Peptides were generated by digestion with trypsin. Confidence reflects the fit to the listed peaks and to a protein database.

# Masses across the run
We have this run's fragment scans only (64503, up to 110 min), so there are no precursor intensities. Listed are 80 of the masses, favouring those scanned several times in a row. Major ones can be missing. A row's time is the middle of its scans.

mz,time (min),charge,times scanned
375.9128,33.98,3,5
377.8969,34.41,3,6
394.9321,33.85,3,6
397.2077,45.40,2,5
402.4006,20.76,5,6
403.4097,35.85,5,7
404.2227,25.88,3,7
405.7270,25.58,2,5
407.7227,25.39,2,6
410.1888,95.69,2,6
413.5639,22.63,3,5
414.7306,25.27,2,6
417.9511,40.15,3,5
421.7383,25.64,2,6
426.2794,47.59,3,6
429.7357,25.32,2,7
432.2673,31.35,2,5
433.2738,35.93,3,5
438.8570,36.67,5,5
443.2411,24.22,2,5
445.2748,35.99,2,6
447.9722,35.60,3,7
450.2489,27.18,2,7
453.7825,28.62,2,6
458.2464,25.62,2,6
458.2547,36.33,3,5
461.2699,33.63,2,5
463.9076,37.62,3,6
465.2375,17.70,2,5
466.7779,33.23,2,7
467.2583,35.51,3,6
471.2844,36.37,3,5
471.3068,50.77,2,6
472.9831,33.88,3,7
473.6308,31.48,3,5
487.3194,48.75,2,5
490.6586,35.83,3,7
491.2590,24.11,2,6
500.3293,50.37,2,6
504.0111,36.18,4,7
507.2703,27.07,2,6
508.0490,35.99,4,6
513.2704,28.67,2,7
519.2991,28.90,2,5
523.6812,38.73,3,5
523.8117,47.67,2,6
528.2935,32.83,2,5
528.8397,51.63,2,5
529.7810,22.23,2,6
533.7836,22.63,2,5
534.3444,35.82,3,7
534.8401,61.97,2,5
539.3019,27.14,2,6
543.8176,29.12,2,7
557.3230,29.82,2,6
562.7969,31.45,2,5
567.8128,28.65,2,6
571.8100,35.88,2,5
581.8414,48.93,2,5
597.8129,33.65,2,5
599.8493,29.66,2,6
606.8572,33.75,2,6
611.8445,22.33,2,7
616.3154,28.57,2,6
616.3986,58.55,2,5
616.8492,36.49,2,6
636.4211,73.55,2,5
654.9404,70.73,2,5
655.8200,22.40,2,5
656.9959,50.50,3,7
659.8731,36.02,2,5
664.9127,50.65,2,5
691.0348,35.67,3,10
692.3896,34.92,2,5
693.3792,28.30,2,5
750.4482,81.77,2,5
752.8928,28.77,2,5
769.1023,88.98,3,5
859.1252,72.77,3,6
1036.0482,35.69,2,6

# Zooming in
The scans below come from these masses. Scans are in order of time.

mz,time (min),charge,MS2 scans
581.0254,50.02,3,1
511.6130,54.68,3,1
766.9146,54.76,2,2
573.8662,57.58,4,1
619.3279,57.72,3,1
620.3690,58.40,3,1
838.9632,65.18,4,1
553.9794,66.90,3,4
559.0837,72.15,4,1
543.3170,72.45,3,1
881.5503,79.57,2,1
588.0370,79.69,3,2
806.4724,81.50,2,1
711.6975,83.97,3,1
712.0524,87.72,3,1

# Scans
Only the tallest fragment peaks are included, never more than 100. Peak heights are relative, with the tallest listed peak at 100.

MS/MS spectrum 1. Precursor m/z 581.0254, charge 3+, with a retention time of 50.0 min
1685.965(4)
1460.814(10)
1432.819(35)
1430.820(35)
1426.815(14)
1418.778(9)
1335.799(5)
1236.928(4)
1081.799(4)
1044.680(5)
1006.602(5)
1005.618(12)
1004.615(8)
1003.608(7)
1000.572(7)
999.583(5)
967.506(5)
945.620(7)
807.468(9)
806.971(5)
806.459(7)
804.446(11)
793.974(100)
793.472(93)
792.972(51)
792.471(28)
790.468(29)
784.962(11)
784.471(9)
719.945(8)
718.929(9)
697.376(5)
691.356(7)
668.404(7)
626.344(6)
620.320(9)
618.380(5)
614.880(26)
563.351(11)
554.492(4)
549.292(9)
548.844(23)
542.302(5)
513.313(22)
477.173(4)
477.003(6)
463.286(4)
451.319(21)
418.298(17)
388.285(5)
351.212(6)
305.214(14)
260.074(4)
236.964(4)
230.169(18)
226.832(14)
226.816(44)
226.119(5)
Ion assignments: intact tag (305.214); b2 (463.286); y5 (513.313); b6²⁺ (614.880); b3 (626.344); y10²⁺ (668.404); b4 (697.376); b8²⁺ (719.945); y6 (945.620); y7 (1044.680); y10 (1335.799)
Best match: [TMTpro]-TGYAVK[TMTpro]PIAGR (0.90)

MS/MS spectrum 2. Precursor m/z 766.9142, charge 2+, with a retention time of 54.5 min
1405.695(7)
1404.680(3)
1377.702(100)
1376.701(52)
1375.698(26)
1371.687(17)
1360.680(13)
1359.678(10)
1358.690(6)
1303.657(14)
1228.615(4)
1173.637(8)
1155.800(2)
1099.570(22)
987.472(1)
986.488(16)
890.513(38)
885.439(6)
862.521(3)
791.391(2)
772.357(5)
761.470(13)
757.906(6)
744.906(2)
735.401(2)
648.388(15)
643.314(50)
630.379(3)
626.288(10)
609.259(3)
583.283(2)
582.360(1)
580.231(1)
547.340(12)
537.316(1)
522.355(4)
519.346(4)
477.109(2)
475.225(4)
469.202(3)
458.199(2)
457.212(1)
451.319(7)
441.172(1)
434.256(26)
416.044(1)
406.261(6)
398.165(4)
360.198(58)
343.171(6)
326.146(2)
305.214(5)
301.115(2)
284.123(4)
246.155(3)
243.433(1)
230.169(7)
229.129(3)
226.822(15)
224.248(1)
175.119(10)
Ion assignments: y1 (175.119); y2-NH3 (229.129); y2 (246.155); int(PAD) (284.123); int(ADN) (301.115); intact tag (305.214); y3-NH3 (343.171); y3 (360.198); int(PADN) (398.165); a1 (406.261); b1 (434.256); y4-H2O (457.212); y4-NH3 (458.199); int(PADNA) (469.202); y4 (475.225); a2 (519.346); b2 (547.340); y6-NH3 (626.288); b3-H2O (630.379); y6 (643.314); b3 (648.388); parent-H2O²⁺ (757.906); b4 (761.470); y7 (772.357); a5 (862.521); y8 (885.439); b5 (890.513); y9 (986.488); y10 (1099.570); b8 (1173.637)
Best match: [TMTpro]-EITLEPADNAR (0.99)

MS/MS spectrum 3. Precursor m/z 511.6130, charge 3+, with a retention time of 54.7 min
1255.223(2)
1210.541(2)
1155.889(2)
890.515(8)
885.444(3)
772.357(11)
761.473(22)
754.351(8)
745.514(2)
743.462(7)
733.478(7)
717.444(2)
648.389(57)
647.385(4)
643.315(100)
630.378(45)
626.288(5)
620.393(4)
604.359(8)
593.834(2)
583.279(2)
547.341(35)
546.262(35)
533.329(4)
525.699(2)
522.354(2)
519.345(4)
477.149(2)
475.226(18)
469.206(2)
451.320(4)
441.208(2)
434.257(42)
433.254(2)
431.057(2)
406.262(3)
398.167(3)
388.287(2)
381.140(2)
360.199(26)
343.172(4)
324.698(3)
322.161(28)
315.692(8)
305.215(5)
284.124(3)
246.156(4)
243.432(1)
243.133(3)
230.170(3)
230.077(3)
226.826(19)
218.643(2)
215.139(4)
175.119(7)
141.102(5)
The same neutral mass as scan 2, at another charge and at about the same time. The peaks in common include that scan's b5, y1, y2, y3, y4, y6, y7 and y8.
Ion assignments: y1 (175.119); int(IT) (215.139); int(DN) (230.077); int(LE) (243.133); y2 (246.156); int(PAD) (284.124); intact tag (305.215); y6²⁺ (322.161); y3-NH3 (343.172); y3 (360.199); int(PADN) (398.167); a1 (406.262); b1 (434.257); int(PADNA) (469.206); y4 (475.226); a2 (519.345); y5 (546.262); b2 (547.341); a3 (620.393); y6-NH3 (626.288); b3-H2O (630.378); y6 (643.315); b3 (648.389); a4 (733.478); b4-H2O (743.462); y7-H2O (754.351); b4 (761.473); y7 (772.357); y8 (885.444); b5 (890.515)
Best match: [TMTpro]-EITLEPADNAR (0.99)

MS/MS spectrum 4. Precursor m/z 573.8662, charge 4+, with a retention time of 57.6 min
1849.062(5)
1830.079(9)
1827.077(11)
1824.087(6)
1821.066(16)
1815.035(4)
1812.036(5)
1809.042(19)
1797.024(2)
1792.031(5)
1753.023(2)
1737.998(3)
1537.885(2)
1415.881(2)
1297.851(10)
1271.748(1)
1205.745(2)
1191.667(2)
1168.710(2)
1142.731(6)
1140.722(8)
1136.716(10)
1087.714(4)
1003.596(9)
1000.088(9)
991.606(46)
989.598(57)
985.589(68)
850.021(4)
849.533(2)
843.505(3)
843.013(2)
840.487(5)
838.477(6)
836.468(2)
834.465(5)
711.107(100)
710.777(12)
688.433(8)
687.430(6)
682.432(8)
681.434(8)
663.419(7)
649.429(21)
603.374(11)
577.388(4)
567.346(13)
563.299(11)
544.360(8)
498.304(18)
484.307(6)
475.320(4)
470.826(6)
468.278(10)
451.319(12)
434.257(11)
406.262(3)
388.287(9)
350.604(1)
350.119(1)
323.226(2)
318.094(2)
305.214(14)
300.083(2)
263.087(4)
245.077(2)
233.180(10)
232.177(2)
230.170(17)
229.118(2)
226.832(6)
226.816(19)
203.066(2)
Ion assignments: intact tag (305.214); a1 (406.262); b1 (434.257); y1 (451.319); y3²⁺ (470.826); b3²⁺ (498.304); y4²⁺ (544.360); b2 (563.299); y7³⁺ (577.388); b5²⁺ (603.374); y6²⁺ (649.429); y4 (1087.714); b5 (1205.745); y6 (1297.851)
Best match: [TMTpro]-EEK[TMTpro]PLFGK[TMTpro]K[TMTpro] (0.99)

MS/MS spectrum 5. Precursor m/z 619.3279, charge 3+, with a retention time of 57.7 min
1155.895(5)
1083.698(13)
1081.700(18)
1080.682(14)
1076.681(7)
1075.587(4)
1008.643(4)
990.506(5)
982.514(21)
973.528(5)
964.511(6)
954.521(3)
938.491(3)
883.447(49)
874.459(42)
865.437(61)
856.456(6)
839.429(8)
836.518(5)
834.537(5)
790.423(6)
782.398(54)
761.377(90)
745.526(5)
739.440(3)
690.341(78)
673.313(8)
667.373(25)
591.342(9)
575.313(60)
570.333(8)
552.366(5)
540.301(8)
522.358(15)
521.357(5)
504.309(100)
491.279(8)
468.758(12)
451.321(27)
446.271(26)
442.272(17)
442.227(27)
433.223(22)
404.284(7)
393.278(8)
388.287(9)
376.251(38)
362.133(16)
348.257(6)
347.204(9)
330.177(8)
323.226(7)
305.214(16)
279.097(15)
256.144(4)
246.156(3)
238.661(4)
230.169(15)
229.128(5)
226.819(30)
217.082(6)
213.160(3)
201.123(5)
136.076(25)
Ion assignments: immonium Y (136.076); int(TV) (201.123); int(VL) (213.160); int(DT) (217.082); y2-NH3 (229.128); y2 (246.156); int(YD) (279.097); intact tag (305.214); y3-NH3 (330.177); y3 (347.204); a1 (348.257); b1 (376.251); y4 (446.271); b2 (504.309); y5 (575.313); b3 (667.373); y6-NH3 (673.313); y6 (690.341); y7 (761.377); b4 (782.398); y8-H2O (856.456); b5-H2O (865.437); y8 (874.459); b5 (883.447); a6 (954.521); b6-H2O (964.511); y9 (973.528); b6 (982.514)
Best match: [TMTpro]-AQYDTVLAN[Deamidated]EVTAR (0.99)

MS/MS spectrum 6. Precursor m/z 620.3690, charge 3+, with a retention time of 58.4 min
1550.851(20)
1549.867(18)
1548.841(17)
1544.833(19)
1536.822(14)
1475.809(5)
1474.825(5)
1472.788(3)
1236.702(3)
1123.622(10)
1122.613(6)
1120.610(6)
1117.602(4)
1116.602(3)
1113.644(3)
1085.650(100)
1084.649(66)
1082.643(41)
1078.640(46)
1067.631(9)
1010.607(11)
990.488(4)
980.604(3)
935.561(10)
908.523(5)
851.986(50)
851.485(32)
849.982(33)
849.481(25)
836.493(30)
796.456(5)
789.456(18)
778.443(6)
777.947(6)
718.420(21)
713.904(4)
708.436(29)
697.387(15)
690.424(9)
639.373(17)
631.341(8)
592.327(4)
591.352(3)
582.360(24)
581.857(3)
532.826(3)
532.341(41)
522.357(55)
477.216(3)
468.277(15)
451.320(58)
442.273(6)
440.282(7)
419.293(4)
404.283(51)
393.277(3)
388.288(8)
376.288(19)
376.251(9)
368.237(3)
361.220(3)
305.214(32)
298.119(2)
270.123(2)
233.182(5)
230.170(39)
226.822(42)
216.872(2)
Ion assignments: intact tag (305.214); a1 (440.282); y1 (451.320); b1 (468.277); b4²⁺ (581.857); y2 (582.360); b2 (631.341); b5²⁺ (639.373); y3 (697.387); y4-H2O (778.443); y4 (796.456)
Best match: [TMTpro]-YYK[TMTpro]VDMK[TMTpro] (0.90)

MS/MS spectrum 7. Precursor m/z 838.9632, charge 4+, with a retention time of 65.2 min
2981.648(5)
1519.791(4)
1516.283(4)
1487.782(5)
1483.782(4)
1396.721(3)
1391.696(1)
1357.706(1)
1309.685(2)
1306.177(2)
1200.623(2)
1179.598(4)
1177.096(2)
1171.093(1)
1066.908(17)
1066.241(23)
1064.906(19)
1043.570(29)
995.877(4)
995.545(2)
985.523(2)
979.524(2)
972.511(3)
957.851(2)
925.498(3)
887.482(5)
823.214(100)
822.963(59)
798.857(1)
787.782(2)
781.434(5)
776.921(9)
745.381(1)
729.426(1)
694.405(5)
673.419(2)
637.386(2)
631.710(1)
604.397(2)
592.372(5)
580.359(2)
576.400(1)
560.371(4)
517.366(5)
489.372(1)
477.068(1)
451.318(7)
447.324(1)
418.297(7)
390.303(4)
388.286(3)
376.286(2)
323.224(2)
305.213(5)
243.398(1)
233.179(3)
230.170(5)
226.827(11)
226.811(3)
Ion assignments: intact tag (305.213); a1 (390.303); b1 (418.297); y1 (451.318); a2 (489.372); b2 (517.366); a3 (576.400); y2 (580.359); b5²⁺ (592.372); b3 (604.397); y3 (637.386); y4 (694.405); y12²⁺ (776.921); y5 (781.434); parent-CH4SO⁴⁺ (822.963); parent-CH4SO⁴⁺ iso1 (823.214); y15²⁺ (972.511); y7 (985.523); y9 (1200.623); y11 (1396.721)
Best match: [TMTpro]-LVSM[Oxidation]K[TMTpro]PEYLDRPVNTGFSGGEK[TMTpro] (0.99)

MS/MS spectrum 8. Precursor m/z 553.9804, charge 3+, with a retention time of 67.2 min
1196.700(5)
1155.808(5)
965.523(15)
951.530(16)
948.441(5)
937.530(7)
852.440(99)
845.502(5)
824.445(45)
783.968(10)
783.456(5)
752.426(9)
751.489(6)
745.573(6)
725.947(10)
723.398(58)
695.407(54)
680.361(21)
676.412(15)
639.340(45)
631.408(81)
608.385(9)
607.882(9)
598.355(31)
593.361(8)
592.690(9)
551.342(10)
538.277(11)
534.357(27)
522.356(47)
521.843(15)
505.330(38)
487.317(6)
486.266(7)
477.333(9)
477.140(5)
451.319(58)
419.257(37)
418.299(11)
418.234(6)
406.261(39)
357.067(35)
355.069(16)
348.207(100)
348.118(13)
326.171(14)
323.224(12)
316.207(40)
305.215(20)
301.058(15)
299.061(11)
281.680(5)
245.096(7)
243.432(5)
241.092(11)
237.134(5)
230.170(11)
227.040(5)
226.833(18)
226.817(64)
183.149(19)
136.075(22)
Ion assignments: intact tag (305.215); y3-CH4SO²⁺ (316.207); y3²⁺ (348.207); b1 (406.261); y1 (451.319); a2 (477.333); b2-H2O (487.317); b2 (505.330); y2-CH4SO (534.357); y2 (598.355); y3-CH4SO (631.408); y3 (695.407); b3 (723.398); a4 (824.445); b4 (852.440); y5 (937.530); b5 (965.523)
Best match: [TMTpro]-TVW[Dioxidation]EIPM[Oxidation]K[TMTpro] (0.90)

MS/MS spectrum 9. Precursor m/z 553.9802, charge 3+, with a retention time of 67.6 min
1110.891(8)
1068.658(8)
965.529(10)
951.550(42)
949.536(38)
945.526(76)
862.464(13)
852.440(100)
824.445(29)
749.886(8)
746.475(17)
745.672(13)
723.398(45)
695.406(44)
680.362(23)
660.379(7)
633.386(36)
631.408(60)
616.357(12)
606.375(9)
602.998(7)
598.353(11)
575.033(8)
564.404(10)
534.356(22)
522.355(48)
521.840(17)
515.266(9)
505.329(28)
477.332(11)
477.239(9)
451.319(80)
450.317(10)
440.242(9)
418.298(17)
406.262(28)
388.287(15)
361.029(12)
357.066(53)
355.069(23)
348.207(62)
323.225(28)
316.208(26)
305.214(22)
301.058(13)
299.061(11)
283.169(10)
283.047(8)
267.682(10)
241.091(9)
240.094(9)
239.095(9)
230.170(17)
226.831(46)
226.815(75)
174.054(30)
Same precursor as scan 8 and at about the same time. Shared peaks include scan 8's b2, b3, b4, b5, y1, y2, y3 and y3²⁺.
Ion assignments: intact tag (305.214); y3-CH4SO²⁺ (316.208); y3²⁺ (348.207); b1 (406.262); y1 (451.319); a2 (477.332); b2 (505.329); y2-CH4SO (534.356); y2 (598.353); y3-CH4SO (631.408); y3 (695.406); b3 (723.398); a4 (824.445); b4 (852.440); b5 (965.529)
Best match: [TMTpro]-TVW[Dioxidation]EIPM[Oxidation]K[TMTpro] (0.90)

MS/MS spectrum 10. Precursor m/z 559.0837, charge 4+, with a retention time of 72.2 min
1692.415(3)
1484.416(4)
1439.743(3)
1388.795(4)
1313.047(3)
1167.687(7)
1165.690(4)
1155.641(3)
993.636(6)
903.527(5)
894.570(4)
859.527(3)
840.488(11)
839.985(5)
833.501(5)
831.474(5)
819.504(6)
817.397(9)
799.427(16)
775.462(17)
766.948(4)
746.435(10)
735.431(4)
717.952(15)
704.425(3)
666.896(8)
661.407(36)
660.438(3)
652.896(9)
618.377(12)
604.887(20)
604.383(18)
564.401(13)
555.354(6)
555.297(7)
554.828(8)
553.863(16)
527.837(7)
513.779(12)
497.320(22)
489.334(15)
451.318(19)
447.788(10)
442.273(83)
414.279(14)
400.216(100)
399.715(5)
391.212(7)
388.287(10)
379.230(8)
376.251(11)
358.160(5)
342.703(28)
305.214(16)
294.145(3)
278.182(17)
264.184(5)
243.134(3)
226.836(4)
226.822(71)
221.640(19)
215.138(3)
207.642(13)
Ion assignments: int(TL) (215.138); b1²⁺ (221.640); int(LE) (243.134); b2²⁺ (278.182); intact tag (305.214); b3²⁺ (342.703); int(LED) (358.160); b4-H2O²⁺ (391.212); b4²⁺ (400.216); a1 (414.279); b1 (442.273); y5²⁺ (447.788); y6²⁺ (497.320); b6²⁺ (513.779); y7²⁺ (553.863); parent-NH3⁴⁺ (554.828); b7-H2O²⁺ (555.297); b2 (555.354); y8²⁺ (604.383); y8²⁺ iso1 (604.887); y9-NH3²⁺ (652.896); y9²⁺ (661.407); y10²⁺ (717.952); y11-NH3²⁺ (766.948); y11²⁺ (775.462); b4 (799.427); y12-NH3²⁺ (831.474); y12²⁺ (839.985); y5 (894.570); y6 (993.636)
Best match: [TMTpro]-HLEDLNTLVSLSK[TMTpro]R (0.99)

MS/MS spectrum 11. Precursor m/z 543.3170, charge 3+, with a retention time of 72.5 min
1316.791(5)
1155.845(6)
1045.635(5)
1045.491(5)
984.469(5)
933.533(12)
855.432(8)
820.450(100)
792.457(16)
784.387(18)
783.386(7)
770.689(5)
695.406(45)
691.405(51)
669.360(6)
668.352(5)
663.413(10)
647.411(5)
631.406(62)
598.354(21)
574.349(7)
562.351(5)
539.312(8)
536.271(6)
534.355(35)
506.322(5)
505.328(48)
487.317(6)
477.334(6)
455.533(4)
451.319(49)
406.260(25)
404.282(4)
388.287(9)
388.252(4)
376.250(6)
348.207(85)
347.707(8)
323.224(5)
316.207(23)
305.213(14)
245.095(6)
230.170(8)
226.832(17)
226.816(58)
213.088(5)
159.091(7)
Against scan 9, the neutral mass is about 31.99 Da lighter. Shared peaks include that scan's b1, b2, y1, y2, y3 and y3²⁺. Shifted by that mass: scan 9's b3 to 691.405, b4 to 820.450, b5 to 933.533.
Ion assignments: immonium W (159.091); int(PM[Oxidation]) (245.095); intact tag (305.213); y3-CH4SO²⁺ (316.207); y3²⁺ (348.207); b1 (406.260); y1 (451.319); a2 (477.334); b2-H2O (487.317); b2 (505.328); y2-CH4SO (534.355); y2 (598.354); y3-CH4SO (631.406); a3 (663.413); b3 (691.405); y3 (695.406); a4 (792.457); b4 (820.450); b5 (933.533)
Best match: [TMTpro]-TVWEIPM[Oxidation]K[TMTpro] (0.99)

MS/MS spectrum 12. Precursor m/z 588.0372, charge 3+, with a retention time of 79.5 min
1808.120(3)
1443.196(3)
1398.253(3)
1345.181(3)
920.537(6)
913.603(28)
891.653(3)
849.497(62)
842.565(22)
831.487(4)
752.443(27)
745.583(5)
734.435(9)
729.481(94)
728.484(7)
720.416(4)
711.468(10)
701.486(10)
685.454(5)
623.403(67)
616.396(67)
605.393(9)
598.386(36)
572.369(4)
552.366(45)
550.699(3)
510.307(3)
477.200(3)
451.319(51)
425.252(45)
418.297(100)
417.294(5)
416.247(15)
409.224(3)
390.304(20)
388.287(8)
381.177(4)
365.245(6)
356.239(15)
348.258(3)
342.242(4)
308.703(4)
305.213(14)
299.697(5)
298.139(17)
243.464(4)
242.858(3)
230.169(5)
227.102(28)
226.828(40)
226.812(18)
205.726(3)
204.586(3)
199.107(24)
Ion assignments: int(PT) (199.107); int(PE) (227.102); int(APE) (298.139); intact tag (305.213); a1 (390.304); y5-H2O²⁺ (416.247); b1 (418.297); y5²⁺ (425.252); y1 (451.319); y2 (552.366); b3-H2O (598.386); y3-H2O (605.393); b3 (616.396); y3 (623.403); a4 (701.486); b4-H2O (711.468); b4 (729.481); y4-H2O (734.435); y4 (752.443); y5-H2O (831.487); b5 (842.565); y5 (849.497); b6 (913.603); y6 (920.537)
Best match: [TMTpro]-IPTILAPEATK[TMTpro] (0.99)

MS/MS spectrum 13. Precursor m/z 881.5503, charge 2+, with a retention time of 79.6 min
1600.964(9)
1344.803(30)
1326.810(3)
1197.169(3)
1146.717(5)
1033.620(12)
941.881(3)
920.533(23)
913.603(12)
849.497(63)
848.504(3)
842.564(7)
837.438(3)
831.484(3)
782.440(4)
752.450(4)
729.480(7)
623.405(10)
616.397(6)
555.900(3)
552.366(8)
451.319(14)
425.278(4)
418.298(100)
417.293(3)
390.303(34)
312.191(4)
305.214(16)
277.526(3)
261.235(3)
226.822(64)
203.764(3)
The same neutral mass as scan 12, at another charge and at about the same time. Recurring here: scan 12's b5, b6, y1, y2, y3, y4, y5 and y6.
Ion assignments: intact tag (305.214); int(PTI) (312.191); a1 (390.303); b1 (418.298); int(PTIL) (425.278); y1 (451.319); y2 (552.366); b3 (616.397); y3 (623.405); b4 (729.480); y4 (752.450); y5-H2O (831.484); b5 (842.564); y5 (849.497); b6 (913.603); y6 (920.533); y7 (1033.620); y10 (1344.803)
Best match: [TMTpro]-IPTILAPEATK[TMTpro] (0.99)

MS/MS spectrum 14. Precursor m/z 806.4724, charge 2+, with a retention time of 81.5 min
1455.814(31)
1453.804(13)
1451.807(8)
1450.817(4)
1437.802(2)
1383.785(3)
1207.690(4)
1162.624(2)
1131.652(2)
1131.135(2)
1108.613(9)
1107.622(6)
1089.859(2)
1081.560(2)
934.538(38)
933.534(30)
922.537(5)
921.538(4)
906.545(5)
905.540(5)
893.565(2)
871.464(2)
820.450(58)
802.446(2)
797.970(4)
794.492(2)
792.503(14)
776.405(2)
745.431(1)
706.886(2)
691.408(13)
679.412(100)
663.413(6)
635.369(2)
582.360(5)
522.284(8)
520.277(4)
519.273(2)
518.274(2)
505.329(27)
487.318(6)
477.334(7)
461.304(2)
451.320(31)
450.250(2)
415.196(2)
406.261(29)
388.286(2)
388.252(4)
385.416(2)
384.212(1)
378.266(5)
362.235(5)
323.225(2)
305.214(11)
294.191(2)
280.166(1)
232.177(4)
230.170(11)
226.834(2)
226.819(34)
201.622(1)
Against scan 11, this peptide measures about 16.00 Da lighter. The peaks in common include that scan's b1, b2, b3, b4, b5 and y1. Moved by the same mass: scan 11's y2 to 582.360, y3 to 679.412.
Ion assignments: intact tag (305.214); a1 (378.266); b1 (406.261); int(VWE) (415.196); y1 (451.320); a2 (477.334); b2-H2O (487.318); b2 (505.329); y2 (582.360); a3 (663.413); y3 (679.412); b3 (691.408); y4 (792.503); b4-H2O (802.446); b4 (820.450); a5 (905.540); a5 iso1 (906.545); y5 (921.538); b5 (933.534); y6 (1107.622)
Best match: [TMTpro]-TVWEIPMK[TMTpro] (0.99)

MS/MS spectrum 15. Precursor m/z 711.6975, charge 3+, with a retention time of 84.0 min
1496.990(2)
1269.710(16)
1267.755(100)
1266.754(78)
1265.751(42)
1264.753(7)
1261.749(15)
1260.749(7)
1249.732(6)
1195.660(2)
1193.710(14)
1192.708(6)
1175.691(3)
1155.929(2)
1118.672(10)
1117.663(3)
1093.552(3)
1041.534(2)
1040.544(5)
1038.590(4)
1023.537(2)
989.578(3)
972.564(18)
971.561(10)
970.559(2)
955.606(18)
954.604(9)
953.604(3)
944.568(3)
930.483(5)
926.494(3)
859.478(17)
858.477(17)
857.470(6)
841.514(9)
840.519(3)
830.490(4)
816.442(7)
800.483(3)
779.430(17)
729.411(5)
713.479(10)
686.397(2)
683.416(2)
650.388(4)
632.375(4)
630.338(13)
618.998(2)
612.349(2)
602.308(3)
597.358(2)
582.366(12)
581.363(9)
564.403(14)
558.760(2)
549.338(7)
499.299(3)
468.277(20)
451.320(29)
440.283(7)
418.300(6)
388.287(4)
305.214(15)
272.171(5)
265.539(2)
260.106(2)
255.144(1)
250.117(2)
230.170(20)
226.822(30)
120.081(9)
Ion assignments: immonium F (120.081); y2-NH3 (255.144); y2 (272.171); intact tag (305.214); b1 (418.300); y4 (499.299); b2 (549.338); y5 (630.338); b3-H2O (632.375); b3 (650.388); y6 (729.411); b4 (779.430); y7 (816.442); b5 (926.494); y8 (930.483); b6 (1040.544); y9 (1093.552)
Best match: [TMTpro]-LMTEFNYNSVMQVPR (0.90)

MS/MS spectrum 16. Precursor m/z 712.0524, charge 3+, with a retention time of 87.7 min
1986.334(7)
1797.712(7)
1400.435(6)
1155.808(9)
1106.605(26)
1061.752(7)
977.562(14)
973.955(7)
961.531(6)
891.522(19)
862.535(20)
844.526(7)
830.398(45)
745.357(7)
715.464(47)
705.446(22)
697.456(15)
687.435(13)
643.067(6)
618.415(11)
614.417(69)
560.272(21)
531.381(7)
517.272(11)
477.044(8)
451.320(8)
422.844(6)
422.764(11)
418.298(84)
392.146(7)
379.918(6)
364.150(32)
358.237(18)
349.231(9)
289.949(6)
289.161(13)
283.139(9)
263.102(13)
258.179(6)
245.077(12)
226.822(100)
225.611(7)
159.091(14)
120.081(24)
Ion assignments: immonium W (159.091); y2 (289.161); b1 (418.298); y4 (517.272); b2 (531.381); b3 (618.415); b4-H2O (687.435); b4 (705.446); y7 (830.398); b5 (891.522)
Best match: [TMTpro]-IISSWVNSLPTDIDNR (0.99)

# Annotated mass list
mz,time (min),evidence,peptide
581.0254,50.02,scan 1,[TMTpro]-TGYAVK[TMTpro]PIAGR
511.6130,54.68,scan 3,[TMTpro]-EITLEPADNAR
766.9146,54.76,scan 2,[TMTpro]-EITLEPADNAR
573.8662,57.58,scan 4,[TMTpro]-EEK[TMTpro]PLFGK[TMTpro]K[TMTpro]
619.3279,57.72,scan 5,[TMTpro]-AQYDTVLAN[Deamidated]EVTAR
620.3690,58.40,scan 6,[TMTpro]-YYK[TMTpro]VDMK[TMTpro]
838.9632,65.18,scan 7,[TMTpro]-LVSM[Oxidation]K[TMTpro]PEYLDRPVNTGFSGGEK[TMTpro]
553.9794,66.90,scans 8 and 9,[TMTpro]-TVW[Dioxidation]EIPM[Oxidation]K[TMTpro]
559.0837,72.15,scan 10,[TMTpro]-HLEDLNTLVSLSK[TMTpro]R
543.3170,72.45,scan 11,[TMTpro]-TVWEIPM[Oxidation]K[TMTpro]
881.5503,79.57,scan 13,[TMTpro]-IPTILAPEATK[TMTpro]
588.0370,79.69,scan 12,[TMTpro]-IPTILAPEATK[TMTpro]
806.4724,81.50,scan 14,[TMTpro]-TVWEIPMK[TMTpro]
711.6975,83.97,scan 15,[TMTpro]-LMTEFNYNSVMQVPR
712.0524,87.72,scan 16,[TMTpro]-IISSWVNSLPTDIDNR